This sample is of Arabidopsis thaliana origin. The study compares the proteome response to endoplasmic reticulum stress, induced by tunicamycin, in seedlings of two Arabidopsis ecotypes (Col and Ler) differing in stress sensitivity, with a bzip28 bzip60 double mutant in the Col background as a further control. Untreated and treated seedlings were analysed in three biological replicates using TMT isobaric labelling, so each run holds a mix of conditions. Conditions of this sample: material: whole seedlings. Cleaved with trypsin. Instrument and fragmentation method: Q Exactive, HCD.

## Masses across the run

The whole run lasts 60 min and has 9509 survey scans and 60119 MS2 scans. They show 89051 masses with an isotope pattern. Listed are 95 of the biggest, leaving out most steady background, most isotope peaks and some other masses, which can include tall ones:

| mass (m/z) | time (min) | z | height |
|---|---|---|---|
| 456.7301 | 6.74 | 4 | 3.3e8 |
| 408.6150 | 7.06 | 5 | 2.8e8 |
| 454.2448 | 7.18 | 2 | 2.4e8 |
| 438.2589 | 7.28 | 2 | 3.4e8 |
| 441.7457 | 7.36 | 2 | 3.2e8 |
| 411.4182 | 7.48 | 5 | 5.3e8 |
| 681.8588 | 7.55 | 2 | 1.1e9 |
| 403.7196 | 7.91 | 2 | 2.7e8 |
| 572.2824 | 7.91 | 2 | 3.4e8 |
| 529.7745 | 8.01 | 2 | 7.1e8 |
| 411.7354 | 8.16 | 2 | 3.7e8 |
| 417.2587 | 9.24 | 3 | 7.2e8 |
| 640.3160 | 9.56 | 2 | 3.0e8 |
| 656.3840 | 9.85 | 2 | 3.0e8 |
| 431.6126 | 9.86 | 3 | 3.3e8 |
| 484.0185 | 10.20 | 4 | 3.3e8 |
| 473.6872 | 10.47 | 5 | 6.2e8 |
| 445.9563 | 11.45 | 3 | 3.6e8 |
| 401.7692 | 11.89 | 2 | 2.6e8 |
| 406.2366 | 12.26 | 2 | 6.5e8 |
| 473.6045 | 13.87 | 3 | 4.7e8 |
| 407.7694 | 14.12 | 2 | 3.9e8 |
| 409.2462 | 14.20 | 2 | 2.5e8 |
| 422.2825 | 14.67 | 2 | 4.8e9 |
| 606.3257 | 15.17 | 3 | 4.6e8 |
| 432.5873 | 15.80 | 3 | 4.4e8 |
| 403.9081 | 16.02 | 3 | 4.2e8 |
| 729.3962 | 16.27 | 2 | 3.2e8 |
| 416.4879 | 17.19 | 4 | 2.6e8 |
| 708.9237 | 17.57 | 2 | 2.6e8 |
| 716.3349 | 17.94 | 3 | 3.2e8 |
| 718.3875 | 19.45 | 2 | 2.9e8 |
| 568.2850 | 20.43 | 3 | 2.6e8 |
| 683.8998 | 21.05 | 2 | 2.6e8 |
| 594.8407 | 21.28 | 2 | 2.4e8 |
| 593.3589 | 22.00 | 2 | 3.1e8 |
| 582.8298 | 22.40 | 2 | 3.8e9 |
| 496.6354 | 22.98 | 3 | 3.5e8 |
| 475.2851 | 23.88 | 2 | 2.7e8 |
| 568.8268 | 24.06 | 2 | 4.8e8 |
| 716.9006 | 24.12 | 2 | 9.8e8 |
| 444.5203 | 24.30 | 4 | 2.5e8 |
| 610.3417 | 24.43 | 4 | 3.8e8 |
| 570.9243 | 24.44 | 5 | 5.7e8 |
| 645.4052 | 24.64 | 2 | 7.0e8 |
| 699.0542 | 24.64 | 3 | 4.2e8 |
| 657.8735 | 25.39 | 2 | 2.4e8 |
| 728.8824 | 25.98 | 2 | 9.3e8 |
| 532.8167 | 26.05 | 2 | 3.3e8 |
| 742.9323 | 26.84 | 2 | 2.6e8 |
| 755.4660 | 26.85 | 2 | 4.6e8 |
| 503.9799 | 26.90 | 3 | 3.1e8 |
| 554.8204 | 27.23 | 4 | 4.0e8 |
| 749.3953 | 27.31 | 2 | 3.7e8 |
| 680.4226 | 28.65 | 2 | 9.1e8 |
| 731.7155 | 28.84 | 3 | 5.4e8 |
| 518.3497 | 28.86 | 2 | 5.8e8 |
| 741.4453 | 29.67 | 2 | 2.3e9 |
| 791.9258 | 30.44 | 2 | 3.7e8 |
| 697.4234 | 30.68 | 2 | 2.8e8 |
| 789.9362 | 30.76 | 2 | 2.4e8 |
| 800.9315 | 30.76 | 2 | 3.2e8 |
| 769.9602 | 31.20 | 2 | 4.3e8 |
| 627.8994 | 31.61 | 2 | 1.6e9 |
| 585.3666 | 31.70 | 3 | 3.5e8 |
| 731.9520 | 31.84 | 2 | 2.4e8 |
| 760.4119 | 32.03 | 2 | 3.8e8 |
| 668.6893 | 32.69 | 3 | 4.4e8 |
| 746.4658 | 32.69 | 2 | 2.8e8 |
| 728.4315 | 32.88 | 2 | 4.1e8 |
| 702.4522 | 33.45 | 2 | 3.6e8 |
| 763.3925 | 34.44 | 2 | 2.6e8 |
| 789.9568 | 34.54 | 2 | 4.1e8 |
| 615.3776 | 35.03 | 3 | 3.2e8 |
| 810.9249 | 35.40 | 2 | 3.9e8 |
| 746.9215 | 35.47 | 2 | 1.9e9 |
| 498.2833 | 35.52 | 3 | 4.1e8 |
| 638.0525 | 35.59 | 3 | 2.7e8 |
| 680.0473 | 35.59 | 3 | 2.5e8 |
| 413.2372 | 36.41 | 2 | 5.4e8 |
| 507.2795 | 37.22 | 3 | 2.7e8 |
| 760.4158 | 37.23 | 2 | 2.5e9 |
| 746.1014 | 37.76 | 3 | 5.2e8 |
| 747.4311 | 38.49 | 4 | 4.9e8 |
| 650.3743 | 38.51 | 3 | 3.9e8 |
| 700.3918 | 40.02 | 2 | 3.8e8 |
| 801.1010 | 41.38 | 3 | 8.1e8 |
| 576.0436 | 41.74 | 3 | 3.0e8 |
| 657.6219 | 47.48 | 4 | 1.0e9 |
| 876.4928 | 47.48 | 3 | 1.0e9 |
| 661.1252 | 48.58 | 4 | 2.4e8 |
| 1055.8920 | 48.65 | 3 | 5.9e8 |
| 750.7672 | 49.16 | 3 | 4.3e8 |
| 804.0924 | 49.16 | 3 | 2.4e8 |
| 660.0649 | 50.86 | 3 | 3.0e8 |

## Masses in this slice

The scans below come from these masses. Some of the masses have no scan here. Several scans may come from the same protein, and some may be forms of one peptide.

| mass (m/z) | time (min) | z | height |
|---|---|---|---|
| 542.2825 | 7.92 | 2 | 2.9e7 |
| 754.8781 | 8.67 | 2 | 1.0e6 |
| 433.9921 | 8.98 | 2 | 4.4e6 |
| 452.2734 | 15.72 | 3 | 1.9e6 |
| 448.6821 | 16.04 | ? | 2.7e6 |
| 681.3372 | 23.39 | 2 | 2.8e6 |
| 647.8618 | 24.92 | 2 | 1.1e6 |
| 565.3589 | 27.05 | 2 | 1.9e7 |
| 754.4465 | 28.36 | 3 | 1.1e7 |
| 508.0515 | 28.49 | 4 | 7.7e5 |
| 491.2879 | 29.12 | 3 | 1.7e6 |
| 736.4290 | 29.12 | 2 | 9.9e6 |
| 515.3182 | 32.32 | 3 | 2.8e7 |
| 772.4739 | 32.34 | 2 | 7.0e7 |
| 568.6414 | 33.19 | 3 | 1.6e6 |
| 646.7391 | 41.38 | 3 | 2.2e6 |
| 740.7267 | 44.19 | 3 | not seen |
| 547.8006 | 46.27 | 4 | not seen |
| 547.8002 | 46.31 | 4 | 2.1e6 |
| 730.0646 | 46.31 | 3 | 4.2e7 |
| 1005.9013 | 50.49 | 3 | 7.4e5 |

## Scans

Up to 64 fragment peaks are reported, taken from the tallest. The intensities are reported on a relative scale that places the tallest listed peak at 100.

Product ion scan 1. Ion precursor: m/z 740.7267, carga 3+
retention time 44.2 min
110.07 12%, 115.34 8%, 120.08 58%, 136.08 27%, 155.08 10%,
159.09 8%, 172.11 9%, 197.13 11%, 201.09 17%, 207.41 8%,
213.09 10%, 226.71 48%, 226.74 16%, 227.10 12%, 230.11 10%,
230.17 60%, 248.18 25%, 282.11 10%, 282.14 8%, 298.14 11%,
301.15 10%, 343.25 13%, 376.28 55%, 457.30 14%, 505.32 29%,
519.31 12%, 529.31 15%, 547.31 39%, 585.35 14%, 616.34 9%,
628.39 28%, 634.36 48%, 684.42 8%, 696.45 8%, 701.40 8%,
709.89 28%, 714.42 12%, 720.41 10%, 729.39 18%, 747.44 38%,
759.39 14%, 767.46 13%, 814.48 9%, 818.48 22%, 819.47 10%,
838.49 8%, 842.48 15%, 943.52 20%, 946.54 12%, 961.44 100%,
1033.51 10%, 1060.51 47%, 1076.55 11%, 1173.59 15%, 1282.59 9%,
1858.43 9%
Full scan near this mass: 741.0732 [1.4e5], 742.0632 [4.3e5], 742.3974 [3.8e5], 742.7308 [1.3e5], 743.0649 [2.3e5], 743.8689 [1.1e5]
Interpretation: [TMT6plex]-W[Dioxidation]VPDSDVITQALEEK[TMT6plex]
Confidence in the match: 0.90
From: Valyl-tRNA synthetase (AT9943_LOCUS19329, A0A7G2F850)
What each peak is: immonium W 159.09, int. VP 197.13, int. PD 213.09, int. TQ 230.11, tag ion 230.17, int. TQA 301.15, y1 376.28, y2 505.32, a2 519.31, b2 547.31, y3 634.36, y4 747.44, b4 759.39, y5 818.48, y6 946.54, b6 961.44, b7 1060.51, b8 1173.59

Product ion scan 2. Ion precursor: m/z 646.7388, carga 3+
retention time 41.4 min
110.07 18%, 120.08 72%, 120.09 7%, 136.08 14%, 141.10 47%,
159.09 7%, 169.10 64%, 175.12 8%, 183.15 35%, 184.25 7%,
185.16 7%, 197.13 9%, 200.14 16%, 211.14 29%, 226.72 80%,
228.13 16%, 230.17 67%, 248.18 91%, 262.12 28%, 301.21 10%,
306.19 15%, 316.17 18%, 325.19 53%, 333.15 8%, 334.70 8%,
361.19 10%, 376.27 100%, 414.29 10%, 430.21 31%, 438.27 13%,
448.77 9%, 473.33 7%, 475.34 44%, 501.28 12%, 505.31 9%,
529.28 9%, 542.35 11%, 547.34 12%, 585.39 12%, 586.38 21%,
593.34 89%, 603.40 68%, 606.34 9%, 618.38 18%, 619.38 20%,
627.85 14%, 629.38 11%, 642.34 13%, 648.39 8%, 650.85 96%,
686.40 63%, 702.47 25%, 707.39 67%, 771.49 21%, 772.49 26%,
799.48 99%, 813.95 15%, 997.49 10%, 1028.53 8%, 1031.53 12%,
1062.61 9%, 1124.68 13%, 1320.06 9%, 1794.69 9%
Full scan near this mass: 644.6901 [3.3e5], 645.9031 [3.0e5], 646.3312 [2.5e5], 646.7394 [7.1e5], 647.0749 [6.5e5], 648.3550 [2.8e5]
Interpretation: [TMT6plex]-AIQSGLPINLVQVK[TMT6plex]
Confidence in the match: 0.99
From: UDP-glycosyltransferase 73C1 (UGT73C1, Q9ZQ99)
What each peak is: tag ion 230.17, b1 301.21, int. PIN 325.19, y1 376.27, b2 414.29, int. LPIN 438.27, y2 475.34, b3 542.35, y3-H2O 585.39, y3-NH3 586.38, y3 603.40, b4 629.38, b5 686.40, y4 702.47, a6 771.49, b6 799.48

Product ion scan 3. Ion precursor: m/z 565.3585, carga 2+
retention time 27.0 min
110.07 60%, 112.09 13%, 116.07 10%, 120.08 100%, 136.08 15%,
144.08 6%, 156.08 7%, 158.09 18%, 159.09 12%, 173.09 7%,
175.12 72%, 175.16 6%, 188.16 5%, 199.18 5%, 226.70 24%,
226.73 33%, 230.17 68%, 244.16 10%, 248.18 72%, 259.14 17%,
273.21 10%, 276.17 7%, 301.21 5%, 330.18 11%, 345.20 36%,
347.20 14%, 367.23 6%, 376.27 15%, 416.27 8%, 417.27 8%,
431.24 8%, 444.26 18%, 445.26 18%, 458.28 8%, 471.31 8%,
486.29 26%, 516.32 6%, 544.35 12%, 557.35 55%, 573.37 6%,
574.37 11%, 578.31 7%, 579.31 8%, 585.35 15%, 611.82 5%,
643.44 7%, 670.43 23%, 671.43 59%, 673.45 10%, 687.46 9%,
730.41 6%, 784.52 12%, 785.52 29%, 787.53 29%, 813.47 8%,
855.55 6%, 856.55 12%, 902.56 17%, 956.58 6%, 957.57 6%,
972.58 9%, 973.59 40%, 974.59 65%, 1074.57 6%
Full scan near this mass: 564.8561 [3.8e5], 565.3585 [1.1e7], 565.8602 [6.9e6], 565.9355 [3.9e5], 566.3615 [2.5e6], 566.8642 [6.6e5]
Interpretation: [TMT6plex]-DVILIATR
Confidence in the match: 0.99
From: Small ribosomal subunit protein eS7z (RPS7A, Q9C514)
What each peak is: immonium R-NH3 112.09, y1-NH3 158.09, y1 175.12, tag ion 230.17, y2-NH3 259.14, y2 276.17, y3-NH3 330.18, b1 345.20, y3 347.20, a2 416.27, b2 444.26, b3 557.35, y5 573.37, b4 670.43, y7 785.52

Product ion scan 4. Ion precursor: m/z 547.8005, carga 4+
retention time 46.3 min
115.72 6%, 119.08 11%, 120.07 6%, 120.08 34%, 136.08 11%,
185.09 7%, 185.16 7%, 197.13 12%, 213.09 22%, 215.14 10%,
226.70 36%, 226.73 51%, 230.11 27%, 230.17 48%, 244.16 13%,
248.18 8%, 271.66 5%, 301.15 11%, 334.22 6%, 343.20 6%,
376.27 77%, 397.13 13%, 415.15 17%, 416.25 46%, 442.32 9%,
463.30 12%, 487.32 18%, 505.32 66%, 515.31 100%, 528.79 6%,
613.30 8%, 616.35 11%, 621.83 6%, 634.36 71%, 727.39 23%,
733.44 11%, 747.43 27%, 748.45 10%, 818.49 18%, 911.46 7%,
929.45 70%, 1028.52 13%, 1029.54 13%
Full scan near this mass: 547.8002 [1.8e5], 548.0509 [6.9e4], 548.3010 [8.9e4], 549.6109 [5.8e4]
Against scan 1, this peptide measures about 31.99 Da lighter. Shared peaks include scan 1's y1, y2, y3, y4 and y5. Shifted by that mass: that scan's b2 to 515.31, b4 to 727.39, b6 to 929.45, b7 to 1028.52.
Interpretation: [TMT6plex]-WVPDSDVITQALEEK[TMT6plex]
Confidence in the match: 0.99
From: Valyl-tRNA synthetase (AT9943_LOCUS19329, A0A7G2F850)
What each peak is: int. PD-CO 185.09, int. VP 197.13, int. PD 213.09, int. IT 215.14, int. TQ 230.11, tag ion 230.17, y2-H2O^2+ 244.16, int. TQA 301.15, int. ITQ 343.20, y1 376.27, int. PDSD 415.15, b1 416.25, a2 487.32, y2 505.32, b2 515.31, y3-H2O 616.35, y3 634.36, b4 727.39, y4 747.43, y5 818.49, b6 929.45, b7 1028.52, b7 iso1 1029.54

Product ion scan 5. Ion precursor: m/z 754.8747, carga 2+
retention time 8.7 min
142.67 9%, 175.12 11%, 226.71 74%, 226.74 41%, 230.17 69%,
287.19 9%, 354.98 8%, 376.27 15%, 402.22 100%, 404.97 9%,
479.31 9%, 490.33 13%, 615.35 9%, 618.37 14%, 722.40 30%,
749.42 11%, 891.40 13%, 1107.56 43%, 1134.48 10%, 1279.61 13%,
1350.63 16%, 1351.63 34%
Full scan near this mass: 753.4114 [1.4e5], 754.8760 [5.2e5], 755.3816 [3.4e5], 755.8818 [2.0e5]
Interpretation: [TMT6plex]-GDPC[Carbamidomethyl]TMQNK[TMT6plex]
Confidence in the match: 0.90
From: Folate synthesis bifunctional protein, mitochondrial (MitHPPK/DHPS, Q9SZV3) (or a close relative)
What each peak is: tag ion 230.17, b1 287.19, y1 376.27, b2 402.22, y2 490.33, y3 618.37, y4 749.42, b6 891.40, y7 1107.56

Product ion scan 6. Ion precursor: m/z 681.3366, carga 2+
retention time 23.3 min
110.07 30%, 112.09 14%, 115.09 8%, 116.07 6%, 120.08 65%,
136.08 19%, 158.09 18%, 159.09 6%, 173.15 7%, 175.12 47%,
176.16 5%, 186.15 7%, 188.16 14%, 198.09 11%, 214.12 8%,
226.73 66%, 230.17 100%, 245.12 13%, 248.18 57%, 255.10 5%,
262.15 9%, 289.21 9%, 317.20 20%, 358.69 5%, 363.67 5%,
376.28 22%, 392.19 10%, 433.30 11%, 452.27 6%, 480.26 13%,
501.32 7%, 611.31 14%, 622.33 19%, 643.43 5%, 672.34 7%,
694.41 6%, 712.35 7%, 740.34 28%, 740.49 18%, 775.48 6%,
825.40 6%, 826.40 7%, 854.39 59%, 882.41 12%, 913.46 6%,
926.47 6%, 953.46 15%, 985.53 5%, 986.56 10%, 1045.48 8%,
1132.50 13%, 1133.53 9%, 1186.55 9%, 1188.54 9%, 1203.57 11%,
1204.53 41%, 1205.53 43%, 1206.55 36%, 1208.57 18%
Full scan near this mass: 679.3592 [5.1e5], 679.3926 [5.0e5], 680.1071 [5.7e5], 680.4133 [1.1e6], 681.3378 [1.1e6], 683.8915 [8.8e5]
Interpretation: [TMT6plex]-SYMENVFSR
Confidence in the match: 0.99
From: Valyl-tRNA synthetase (AT9943_LOCUS19329, A0A7G2F850)
What each peak is: immonium R-NH3 112.09, immonium F 120.08, immonium Y 136.08, y1-NH3 158.09, y1 175.12, tag ion 230.17, y2-NH3 245.12, y2 262.15, a1 289.21, b1 317.20, y3-NH3 392.19, a2 452.27, b2 480.26, b3 611.31, y5 622.33, prec-H2O^2+ 672.34, a4 712.35, b4 740.34, a5 826.40, b5 854.39, y7 882.41, b6 953.46, y8 1045.48

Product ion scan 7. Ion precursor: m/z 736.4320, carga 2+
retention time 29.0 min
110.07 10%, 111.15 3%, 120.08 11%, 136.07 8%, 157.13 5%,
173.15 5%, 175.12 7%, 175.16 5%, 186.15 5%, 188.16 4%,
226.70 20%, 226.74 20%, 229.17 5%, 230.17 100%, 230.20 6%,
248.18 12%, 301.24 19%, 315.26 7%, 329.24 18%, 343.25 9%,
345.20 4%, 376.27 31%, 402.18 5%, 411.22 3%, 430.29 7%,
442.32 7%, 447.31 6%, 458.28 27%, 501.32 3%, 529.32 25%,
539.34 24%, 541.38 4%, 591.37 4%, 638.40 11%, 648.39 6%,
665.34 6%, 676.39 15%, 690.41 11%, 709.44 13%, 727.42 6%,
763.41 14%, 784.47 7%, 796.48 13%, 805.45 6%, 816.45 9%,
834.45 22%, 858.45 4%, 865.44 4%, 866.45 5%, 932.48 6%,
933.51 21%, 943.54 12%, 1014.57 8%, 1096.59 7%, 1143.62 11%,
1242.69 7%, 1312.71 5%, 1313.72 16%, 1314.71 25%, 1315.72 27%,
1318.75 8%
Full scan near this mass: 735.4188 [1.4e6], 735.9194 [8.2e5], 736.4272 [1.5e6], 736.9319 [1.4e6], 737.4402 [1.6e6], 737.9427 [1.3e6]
Interpretation: [TMT6plex]-VEAFSAVYK[TMT6plex]
Confidence in the match: 0.99
From: Small ribosomal subunit protein eS7z (RPS7A, Q9C514)
What each peak is: immonium F 120.08, immonium Y 136.07, tag ion 230.17, a1 301.24, b1 329.24, y1 376.27, a2 430.29, b2 458.28, a3 501.32, b3 529.32, y2 539.34, y3 638.40, a4 648.39, b4 676.39, y4 709.44, prec-H2O^2+ 727.42, b5 763.41, y5 796.48, b6-H2O 816.45, b6 834.45, b7 933.51, y6 943.54, y7 1014.57, b8 1096.59, y8 1143.62

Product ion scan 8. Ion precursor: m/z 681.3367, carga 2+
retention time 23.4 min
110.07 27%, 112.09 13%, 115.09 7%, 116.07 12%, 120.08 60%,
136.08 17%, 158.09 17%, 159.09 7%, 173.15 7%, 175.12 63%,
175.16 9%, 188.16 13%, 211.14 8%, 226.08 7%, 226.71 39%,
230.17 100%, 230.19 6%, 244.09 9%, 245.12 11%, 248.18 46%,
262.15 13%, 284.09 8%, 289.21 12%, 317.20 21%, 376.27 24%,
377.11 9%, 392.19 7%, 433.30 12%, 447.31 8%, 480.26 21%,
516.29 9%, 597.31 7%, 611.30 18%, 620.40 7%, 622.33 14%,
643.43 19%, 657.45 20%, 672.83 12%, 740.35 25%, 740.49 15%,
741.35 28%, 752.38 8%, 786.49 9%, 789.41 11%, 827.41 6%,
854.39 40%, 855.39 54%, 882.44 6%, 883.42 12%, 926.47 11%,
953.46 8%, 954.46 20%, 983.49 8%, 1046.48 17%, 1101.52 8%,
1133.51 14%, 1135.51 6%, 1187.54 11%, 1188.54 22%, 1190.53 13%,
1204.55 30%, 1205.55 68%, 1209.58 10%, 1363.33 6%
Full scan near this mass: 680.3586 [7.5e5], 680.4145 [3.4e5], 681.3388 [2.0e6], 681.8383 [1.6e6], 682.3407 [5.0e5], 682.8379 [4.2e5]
Same precursor as scan 6 and at about the same time. Recurring here: scan 6's b2, b3, b4, b5, b6, y1, y2 and y5.
Interpretation: [TMT6plex]-SYMENVFSR
Confidence in the match: 0.99
From: Valyl-tRNA synthetase (AT9943_LOCUS19329, A0A7G2F850)
What each peak is: immonium R-NH3 112.09, immonium F 120.08, immonium Y 136.08, y1-NH3 158.09, y1 175.12, tag ion 230.17, y2-NH3 245.12, y2 262.15, a1 289.21, b1 317.20, y3-NH3 392.19, b2 480.26, b3 611.30, y5 622.33, prec-NH3^2+ 672.83, b4 740.35, b5 854.39, b6 953.46, b8 1187.54

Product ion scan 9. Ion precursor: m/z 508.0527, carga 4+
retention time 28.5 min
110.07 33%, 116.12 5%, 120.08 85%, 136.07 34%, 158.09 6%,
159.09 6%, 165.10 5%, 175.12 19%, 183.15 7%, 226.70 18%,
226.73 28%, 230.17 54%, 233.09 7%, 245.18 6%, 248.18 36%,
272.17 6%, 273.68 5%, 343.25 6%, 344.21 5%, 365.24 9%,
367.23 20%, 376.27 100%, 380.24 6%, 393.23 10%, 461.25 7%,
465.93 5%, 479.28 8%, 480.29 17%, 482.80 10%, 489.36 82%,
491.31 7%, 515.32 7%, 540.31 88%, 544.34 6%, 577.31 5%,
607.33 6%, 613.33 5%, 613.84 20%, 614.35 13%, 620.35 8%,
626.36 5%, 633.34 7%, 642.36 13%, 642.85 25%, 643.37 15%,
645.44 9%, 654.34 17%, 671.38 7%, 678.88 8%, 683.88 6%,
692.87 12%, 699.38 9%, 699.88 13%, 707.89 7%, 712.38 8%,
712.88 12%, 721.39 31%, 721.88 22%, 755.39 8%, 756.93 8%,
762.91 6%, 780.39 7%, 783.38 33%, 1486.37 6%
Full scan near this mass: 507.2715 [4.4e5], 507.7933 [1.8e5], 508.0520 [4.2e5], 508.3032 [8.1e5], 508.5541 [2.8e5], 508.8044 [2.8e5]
Interpretation: [TMT6plex]-YVDK[TMT6plex]DFGTGVLK[TMT6plex]
Confidence in the match: 0.99
From: Valyl-tRNA synthetase (AT9943_LOCUS19329, A0A7G2F850)
What each peak is: immonium F 120.08, immonium Y 136.07, tag ion 230.17, y2^2+ 245.18, a1 365.24, y1 376.27, b1 393.23, b4^2+ 482.80, y2 489.36, b5^2+ 540.31, b3 607.33, b6^2+ 613.84, b6^2+ iso1 614.35, int. K[TMT6plex]DF 620.35, b7-H2O^2+ 633.34, b7^2+ 642.36, y4 645.44, b8-H2O^2+ 683.88, b8^2+ 692.87, b9-H2O^2+ 712.38, b9-NH3^2+ 712.88, b9^2+ 721.39, b9^2+ iso1 721.88

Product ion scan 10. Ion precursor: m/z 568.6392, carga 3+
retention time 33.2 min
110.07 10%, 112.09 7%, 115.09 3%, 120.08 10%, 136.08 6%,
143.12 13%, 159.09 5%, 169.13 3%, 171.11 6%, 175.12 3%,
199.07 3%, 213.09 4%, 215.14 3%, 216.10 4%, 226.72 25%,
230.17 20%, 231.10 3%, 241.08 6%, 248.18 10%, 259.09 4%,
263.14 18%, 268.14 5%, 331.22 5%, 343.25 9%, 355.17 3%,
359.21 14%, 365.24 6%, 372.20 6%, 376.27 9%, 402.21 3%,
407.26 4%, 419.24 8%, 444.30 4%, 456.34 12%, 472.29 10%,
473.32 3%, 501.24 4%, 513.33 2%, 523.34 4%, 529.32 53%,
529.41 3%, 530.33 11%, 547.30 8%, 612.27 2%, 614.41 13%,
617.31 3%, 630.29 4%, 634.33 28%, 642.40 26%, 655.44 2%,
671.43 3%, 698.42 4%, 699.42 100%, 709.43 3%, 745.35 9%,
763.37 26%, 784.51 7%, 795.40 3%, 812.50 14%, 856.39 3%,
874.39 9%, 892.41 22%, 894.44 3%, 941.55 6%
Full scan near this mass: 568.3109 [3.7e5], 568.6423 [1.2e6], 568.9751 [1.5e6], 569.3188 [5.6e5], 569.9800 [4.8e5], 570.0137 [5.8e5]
Interpretation: [TMT6plex]-ELGLGLEESQRPF
Confidence in the match: 0.99
From: UDP-glycosyltransferase 73C1 (UGT73C1, Q9ZQ99) (or a close relative)
What each peak is: immonium R-NH3 112.09, immonium F 120.08, int. LG-CO 143.12, int. LG 171.11, int. SQ 216.10, tag ion 230.17, int. EE-CO 231.10, int. EE-H2O 241.08, int. EE 259.09, y2 263.14, a1 331.22, b1 359.21, int. SQR 372.20, y3-NH3 402.21, y3 419.24, a2 444.30, b2 472.29, int. ESQR 501.24, b3 529.32, b3 iso1 530.33, y4 547.30, a4 614.41, y5-NH3 617.31, y5 634.33, b4 642.40, a5 671.43, b5 699.42, y6-H2O 745.35, y6 763.37, a6 784.51, b6 812.50, y7-H2O 874.39, y7 892.41, b7 941.55

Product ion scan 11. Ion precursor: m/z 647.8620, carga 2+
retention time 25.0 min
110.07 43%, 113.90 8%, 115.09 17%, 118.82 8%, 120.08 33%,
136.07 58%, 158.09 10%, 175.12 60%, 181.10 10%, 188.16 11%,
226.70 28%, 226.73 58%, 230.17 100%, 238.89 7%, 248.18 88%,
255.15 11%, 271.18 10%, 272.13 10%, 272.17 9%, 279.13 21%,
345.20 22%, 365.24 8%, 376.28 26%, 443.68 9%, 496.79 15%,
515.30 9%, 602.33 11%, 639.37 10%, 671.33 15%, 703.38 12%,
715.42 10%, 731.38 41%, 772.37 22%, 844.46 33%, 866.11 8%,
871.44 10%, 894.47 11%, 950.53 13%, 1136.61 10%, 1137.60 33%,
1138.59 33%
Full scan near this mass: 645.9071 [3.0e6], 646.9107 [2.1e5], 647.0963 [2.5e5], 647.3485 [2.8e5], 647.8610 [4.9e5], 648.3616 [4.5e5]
Interpretation: [TMT6plex]-DVASELYLR
Confidence in the match: 0.95
From: Folate synthesis bifunctional protein, mitochondrial (MitHPPK/DHPS, Q9SZV3)
What each peak is: immonium Y 136.07, y1-NH3 158.09, y1 175.12, tag ion 230.17, y2-NH3 271.18, b1 345.20, b3 515.30, b4 602.33, a5 703.38, b5 731.38, b6 844.46, y8 950.53

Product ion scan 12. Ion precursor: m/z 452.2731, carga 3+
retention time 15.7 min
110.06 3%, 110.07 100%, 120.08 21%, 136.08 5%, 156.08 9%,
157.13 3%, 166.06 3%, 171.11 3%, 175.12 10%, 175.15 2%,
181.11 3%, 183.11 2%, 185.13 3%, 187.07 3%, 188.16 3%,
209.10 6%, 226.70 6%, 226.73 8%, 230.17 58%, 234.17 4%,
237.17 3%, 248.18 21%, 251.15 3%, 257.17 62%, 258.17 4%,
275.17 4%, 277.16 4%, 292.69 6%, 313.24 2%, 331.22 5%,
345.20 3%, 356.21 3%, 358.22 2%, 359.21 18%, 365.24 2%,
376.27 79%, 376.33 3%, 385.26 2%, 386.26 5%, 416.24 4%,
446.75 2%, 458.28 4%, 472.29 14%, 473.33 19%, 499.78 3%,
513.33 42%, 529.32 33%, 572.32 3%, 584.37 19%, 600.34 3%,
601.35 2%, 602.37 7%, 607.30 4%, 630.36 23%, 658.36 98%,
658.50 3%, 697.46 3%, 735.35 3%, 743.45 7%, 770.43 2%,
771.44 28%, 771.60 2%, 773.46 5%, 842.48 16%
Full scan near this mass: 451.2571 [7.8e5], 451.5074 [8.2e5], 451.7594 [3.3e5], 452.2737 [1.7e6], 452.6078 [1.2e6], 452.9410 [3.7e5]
Interpretation: [TMT6plex]-ELGELAHK[TMT6plex]
Confidence in the match: 0.90
From: UDP-glycosyltransferase 73C1 (UGT73C1, Q9ZQ99) (or a close relative)
What each peak is: immonium H 110.07, int. LA-CO 157.13, int. LG 171.11, int. AH-CO 181.11, int. LA 185.13, int. GE 187.07, int. AH 209.10, tag ion 230.17, y2^2+ 257.17, y3^2+ 292.69, a1 331.22, b1 359.21, y1 376.27, b2 472.29, y2 513.33, b3 529.32, y3 584.37, a4 630.36, b4 658.36, a5 743.45, b5 771.44, b6 842.48

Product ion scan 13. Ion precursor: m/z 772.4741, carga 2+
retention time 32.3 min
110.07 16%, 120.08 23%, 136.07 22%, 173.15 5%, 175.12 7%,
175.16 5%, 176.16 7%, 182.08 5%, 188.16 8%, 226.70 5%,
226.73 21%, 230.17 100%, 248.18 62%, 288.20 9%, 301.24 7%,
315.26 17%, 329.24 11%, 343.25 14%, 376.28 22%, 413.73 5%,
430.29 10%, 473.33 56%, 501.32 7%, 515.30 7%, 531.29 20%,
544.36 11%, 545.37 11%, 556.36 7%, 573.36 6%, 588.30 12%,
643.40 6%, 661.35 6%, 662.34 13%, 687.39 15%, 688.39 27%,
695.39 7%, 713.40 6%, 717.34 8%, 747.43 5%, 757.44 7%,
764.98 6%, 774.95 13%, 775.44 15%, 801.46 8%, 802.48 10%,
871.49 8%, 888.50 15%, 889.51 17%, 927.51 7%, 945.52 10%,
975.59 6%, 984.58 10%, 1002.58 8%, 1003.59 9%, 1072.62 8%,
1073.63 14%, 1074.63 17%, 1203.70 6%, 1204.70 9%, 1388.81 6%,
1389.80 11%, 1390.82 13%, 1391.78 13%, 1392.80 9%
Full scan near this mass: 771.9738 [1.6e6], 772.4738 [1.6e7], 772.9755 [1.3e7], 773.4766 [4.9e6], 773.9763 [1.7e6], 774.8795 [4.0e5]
Interpretation: [TMT6plex]-ISAADLSLAPK[TMT6plex]
Confidence in the match: 0.99
From: Valyl-tRNA synthetase (AT9943_LOCUS19329, A0A7G2F850)
What each peak is: tag ion 230.17, a1 315.26, b1 343.25, y1 376.28, b2 430.29, y2 473.33, b3 501.32, y3 544.36, b5 687.39

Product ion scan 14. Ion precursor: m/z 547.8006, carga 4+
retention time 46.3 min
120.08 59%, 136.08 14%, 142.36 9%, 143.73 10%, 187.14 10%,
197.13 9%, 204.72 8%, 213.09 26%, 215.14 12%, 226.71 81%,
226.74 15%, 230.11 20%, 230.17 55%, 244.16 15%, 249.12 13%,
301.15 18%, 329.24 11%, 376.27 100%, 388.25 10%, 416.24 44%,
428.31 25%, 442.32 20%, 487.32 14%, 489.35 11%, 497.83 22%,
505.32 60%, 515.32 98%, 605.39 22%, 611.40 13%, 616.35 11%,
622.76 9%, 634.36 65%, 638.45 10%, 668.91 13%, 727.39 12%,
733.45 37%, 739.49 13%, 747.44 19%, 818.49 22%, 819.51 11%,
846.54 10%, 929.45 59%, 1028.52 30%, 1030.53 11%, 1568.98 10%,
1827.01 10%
Same precursor as scan 4 and at about the same time. The peaks in common include scan 4's b2, b4, b6, b7, y1, y2, y3 and y4.
Interpretation: [TMT6plex]-WVPDSDVITQALEEK[TMT6plex]
Confidence in the match: 0.99
From: Valyl-tRNA synthetase (AT9943_LOCUS19329, A0A7G2F850)
What each peak is: int. IT-CO 187.14, int. VP 197.13, int. PD 213.09, int. IT 215.14, int. TQ 230.11, tag ion 230.17, int. TQA 301.15, y1 376.27, a1 388.25, b1 416.24, a2 487.32, y2 505.32, b2 515.32, y3-H2O 616.35, y3 634.36, b4 727.39, y4 747.44, b6 929.45, b7 1028.52

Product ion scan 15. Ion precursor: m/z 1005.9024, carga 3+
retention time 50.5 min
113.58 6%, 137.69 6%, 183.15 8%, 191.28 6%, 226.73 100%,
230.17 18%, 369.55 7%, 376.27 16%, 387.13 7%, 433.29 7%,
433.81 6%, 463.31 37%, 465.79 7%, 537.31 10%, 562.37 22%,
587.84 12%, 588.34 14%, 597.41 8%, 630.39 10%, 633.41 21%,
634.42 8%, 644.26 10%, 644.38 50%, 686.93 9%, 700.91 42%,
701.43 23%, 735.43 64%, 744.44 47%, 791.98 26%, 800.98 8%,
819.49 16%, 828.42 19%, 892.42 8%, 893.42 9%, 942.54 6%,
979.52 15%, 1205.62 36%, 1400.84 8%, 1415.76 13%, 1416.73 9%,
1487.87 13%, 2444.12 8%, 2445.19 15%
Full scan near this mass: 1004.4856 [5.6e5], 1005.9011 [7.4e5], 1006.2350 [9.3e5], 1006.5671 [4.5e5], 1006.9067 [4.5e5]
Interpretation: [TMT6plex]-LDK[TMT6plex]EETLLSLPLPEC[Carbamidomethyl]WAVSK[TMT6plex]
Confidence in the match: 0.99
From: Valyl-tRNA synthetase (AT9943_LOCUS19329, A0A7G2F850)
What each peak is: tag ion 230.17, y1 376.27, int. PEC[Carbamidomethyl] 387.13, y2 463.31, b5^2+ 537.31, y3 562.37, b6^2+ 587.84, b6^2+ iso1 588.34, y4 633.41, y4 iso1 634.42, int. PEC[Carbamidomethyl]WA 644.26, b7^2+ 644.38, b8^2+ 700.91, b9-H2O^2+ 735.43, b9^2+ 744.44, b10-H2O^2+ 791.98, b10^2+ 800.98, y5 819.49, y6 979.52, y8 1205.62, b8 1400.84, y10 1415.76, b9 1487.87

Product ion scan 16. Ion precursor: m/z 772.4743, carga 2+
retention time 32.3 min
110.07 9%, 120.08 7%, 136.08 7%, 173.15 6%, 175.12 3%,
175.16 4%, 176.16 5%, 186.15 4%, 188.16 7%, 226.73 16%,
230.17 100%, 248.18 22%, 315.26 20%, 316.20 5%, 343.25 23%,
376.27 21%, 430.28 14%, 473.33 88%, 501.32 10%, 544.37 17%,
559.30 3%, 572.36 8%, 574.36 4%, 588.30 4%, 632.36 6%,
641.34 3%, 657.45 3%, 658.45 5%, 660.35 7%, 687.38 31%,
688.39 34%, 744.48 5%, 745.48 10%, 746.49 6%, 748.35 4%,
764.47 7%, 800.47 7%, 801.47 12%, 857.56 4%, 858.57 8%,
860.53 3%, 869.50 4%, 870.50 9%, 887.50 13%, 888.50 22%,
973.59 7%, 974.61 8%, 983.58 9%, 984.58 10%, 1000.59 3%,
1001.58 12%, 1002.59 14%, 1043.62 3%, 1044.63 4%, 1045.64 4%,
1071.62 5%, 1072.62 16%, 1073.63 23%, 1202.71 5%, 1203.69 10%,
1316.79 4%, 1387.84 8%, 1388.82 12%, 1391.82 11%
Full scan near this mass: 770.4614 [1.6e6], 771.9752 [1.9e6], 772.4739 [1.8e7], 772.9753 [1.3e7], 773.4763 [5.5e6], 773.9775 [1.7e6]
The same precursor as scan 13 and at about the same time. Shared peaks include scan 13's b1, b2, b3, b5, y1, y2 and y3.
Interpretation: [TMT6plex]-ISAADLSLAPK[TMT6plex]
Confidence in the match: 0.99
From: Valyl-tRNA synthetase (AT9943_LOCUS19329, A0A7G2F850)
What each peak is: tag ion 230.17, a1 315.26, b1 343.25, y1 376.27, b2 430.28, y2 473.33, b3 501.32, y3 544.37, b4 572.36, y4 657.45, b5 687.38, y5 744.48, b6 800.47, y6 857.56, b7-H2O 869.50, b7 887.50, b8 1000.59, y8 1043.62, b9 1071.62

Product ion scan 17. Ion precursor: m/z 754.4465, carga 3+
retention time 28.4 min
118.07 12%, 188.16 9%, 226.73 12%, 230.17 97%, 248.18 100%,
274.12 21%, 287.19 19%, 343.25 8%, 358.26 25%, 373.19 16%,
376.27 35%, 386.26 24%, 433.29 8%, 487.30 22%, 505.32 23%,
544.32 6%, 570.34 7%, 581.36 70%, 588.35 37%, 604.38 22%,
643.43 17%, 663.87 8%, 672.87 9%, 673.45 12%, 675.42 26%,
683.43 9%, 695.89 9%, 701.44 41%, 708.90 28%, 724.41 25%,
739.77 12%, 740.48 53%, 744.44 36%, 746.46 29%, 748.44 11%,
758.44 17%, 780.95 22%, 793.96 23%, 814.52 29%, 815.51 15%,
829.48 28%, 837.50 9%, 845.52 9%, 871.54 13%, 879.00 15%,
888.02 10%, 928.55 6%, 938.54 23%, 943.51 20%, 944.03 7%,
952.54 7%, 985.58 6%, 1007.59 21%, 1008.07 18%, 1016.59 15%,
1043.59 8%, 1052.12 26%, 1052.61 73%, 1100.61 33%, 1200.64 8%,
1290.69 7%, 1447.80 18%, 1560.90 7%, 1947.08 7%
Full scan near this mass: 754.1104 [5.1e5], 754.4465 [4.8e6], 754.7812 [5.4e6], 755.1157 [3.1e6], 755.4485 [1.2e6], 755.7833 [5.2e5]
Interpretation: [TMT6plex]-GVTITIVTTPQNAGRFK[TMT6plex]
Confidence in the match: 0.35
Also possible: [TMT6plex]-GVTTIIVTTPQNAGRFK[TMT6plex] (confidence 0.35); something else (confidence 0.30)
These differ by one swap of neighbours.
From: UDP-glycosyltransferase 73C1 (UGT73C1, Q9ZQ99), if the peptide is right
What each peak is, assuming the first: tag ion 230.17, b1 287.19, a2 358.26, y1 376.27, b2 386.26, b3 487.30, b5-H2O 683.43, b5 701.44, y11^2+ 724.41, prec-H2O^3+ 748.44, y12^2+ 780.95, b6 814.52, b6 iso1 815.51, y14-H2O^2+ 879.00, y14^2+ 888.02, y15^2+ 938.54, y11 1447.80, y12 1560.90

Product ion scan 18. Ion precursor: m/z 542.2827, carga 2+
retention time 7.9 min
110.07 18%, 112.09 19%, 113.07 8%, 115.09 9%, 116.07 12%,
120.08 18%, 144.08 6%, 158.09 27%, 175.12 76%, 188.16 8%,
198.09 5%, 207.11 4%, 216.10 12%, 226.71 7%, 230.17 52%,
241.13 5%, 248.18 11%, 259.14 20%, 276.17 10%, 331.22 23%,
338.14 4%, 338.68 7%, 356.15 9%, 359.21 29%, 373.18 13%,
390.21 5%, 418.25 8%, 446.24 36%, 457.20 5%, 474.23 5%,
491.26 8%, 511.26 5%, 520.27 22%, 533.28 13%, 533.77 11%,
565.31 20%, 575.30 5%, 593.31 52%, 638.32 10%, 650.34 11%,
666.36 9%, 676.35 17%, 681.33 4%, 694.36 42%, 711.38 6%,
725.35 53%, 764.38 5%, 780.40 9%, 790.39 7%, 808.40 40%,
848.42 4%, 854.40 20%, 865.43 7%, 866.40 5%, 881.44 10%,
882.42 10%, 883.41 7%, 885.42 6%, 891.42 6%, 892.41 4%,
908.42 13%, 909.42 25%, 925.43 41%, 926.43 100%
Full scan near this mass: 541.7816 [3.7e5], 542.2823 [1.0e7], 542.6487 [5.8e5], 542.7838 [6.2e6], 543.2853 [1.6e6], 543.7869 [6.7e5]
Interpretation: [TMT6plex]-ESFTNTR
Confidence in the match: 0.99
From: Valyl-tRNA synthetase (AT9943_LOCUS19329, A0A7G2F850)
What each peak is: immonium R-NH3 112.09, immonium F 120.08, y1-NH3 158.09, y1 175.12, int. TN-H2O 198.09, int. TN 216.10, tag ion 230.17, y2-NH3 259.14, y2 276.17, a1 331.22, b1 359.21, y3-NH3 373.18, y3 390.21, a2 418.25, b2 446.24, y4-NH3 474.23, y4 491.26, prec-H2O^2+ 533.28, prec-NH3^2+ 533.77, a3 565.31, b3-H2O 575.30, b3 593.31, y5 638.32, a4 666.36, b4-H2O 676.35, b4 694.36, y6 725.35, a5 780.40, b5-H2O 790.39, b5 808.40, b6-NH3 892.41

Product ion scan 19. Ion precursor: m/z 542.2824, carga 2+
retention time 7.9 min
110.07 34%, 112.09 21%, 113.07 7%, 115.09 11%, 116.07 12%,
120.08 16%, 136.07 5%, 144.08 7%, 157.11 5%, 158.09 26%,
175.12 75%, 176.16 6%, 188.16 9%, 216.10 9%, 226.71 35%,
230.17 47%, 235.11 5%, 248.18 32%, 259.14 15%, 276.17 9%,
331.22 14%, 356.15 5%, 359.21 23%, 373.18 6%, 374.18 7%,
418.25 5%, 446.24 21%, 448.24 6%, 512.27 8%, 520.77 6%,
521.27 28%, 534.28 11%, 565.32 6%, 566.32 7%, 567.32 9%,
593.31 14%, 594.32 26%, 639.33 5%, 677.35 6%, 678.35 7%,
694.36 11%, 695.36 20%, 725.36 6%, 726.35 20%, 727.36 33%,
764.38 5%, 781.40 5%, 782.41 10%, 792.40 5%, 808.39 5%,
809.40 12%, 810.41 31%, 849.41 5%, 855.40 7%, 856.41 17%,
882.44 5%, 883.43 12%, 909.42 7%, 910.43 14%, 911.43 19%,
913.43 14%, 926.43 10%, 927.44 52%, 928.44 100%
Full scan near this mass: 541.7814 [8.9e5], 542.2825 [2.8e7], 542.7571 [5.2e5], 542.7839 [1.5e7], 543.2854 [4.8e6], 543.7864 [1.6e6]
Same precursor as scan 18 and at about the same time. Shared peaks include scan 18's b1, b2, b3, b4, b5, y1, y2 and y6.
Interpretation: [TMT6plex]-ESFTNTR
Confidence in the match: 0.99
From: Valyl-tRNA synthetase (AT9943_LOCUS19329, A0A7G2F850)
What each peak is: immonium R-NH3 112.09, immonium F 120.08, y1-H2O 157.11, y1-NH3 158.09, y1 175.12, tag ion 230.17, y2-NH3 259.14, y2 276.17, a1 331.22, b1 359.21, y3-NH3 373.18, a2 418.25, b2 446.24, a3 565.32, b3 593.31, b4 694.36, y6 725.36, b5 808.39

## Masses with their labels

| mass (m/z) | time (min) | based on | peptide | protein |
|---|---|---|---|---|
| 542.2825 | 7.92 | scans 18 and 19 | [TMT6plex]-ESFTNTR | Valyl-tRNA synthetase (A0A7G2F850) |
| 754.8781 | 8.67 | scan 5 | [TMT6plex]-GDPC[Carbamidomethyl]TMQNK[TMT6plex] | MitHPPK/DHPS (or a close relative) |
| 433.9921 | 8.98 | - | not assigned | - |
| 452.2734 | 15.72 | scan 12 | [TMT6plex]-ELGELAHK[TMT6plex] | UGT73C1 (or a close relative) |
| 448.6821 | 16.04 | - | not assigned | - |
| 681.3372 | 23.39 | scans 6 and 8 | [TMT6plex]-SYMENVFSR | Valyl-tRNA synthetase (A0A7G2F850) |
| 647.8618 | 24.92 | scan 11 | [TMT6plex]-DVASELYLR | MitHPPK/DHPS |
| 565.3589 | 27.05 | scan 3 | [TMT6plex]-DVILIATR | RPS7A |
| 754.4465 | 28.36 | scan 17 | [TMT6plex]-GVTITIVTTPQNAGRFK[TMT6plex] (only a guess) | UGT73C1, if the peptide is right |
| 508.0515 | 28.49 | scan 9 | [TMT6plex]-YVDK[TMT6plex]DFGTGVLK[TMT6plex] | Valyl-tRNA synthetase (A0A7G2F850) |
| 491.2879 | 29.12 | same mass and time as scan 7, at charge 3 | [TMT6plex]-VEAFSAVYK[TMT6plex] | RPS7A |
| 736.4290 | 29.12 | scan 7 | [TMT6plex]-VEAFSAVYK[TMT6plex] | RPS7A |
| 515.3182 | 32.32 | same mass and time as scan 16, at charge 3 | [TMT6plex]-ISAADLSLAPK[TMT6plex] | Valyl-tRNA synthetase (A0A7G2F850) |
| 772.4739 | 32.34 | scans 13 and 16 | [TMT6plex]-ISAADLSLAPK[TMT6plex] | Valyl-tRNA synthetase (A0A7G2F850) |
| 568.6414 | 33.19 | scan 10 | [TMT6plex]-ELGLGLEESQRPF | UGT73C1 (or a close relative) |
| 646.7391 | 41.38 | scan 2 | [TMT6plex]-AIQSGLPINLVQVK[TMT6plex] | UGT73C1 |
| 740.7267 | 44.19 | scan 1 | [TMT6plex]-W[Dioxidation]VPDSDVITQALEEK[TMT6plex] | Valyl-tRNA synthetase (A0A7G2F850) |
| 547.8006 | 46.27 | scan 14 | [TMT6plex]-WVPDSDVITQALEEK[TMT6plex] | Valyl-tRNA synthetase (A0A7G2F850) |
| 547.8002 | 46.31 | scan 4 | [TMT6plex]-WVPDSDVITQALEEK[TMT6plex] | Valyl-tRNA synthetase (A0A7G2F850) |
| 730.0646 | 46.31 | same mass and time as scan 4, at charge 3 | [TMT6plex]-WVPDSDVITQALEEK[TMT6plex] | Valyl-tRNA synthetase (A0A7G2F850) |
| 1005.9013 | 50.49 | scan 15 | [TMT6plex]-LDK[TMT6plex]EETLLSLPLPEC[Carbamidomethyl]WAVSK[TMT6plex] | Valyl-tRNA synthetase (A0A7G2F850) |

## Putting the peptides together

- Scans 1, 4, 6, 8, 9, 13, 14, 15, 16, 18 and 19: 6 peptides of Valyl-tRNA synthetase (AT9943_LOCUS19329, A0A7G2F850). These scans cover residues 630-644, 707-717, 742-757, 1114-1125 and 1466-1485 of its 2462 residues.
- Scans 2, 10 and 12: 3 peptides of UDP-glycosyltransferase 73C1 (UGT73C1, Q9ZQ99). These scans cover residues 58-71, 303-315 and 457-464 of its 491 residues. 2 of the peptides could also come from a close relative. Scan 17 may belong here too.
- Scans 3 and 7: 2 peptides of Small ribosomal subunit protein eS7z (RPS7A, Q9C514). These scans cover residues 92-99 and 167-175 of its 191 residues.
- Scans 5 and 11: 2 peptides of Folate synthesis bifunctional protein, mitochondrial (MitHPPK/DHPS, Q9SZV3). These scans cover residues 405-413 and 424-432 of its 554 residues. 1 of the peptides could also come from a close relative.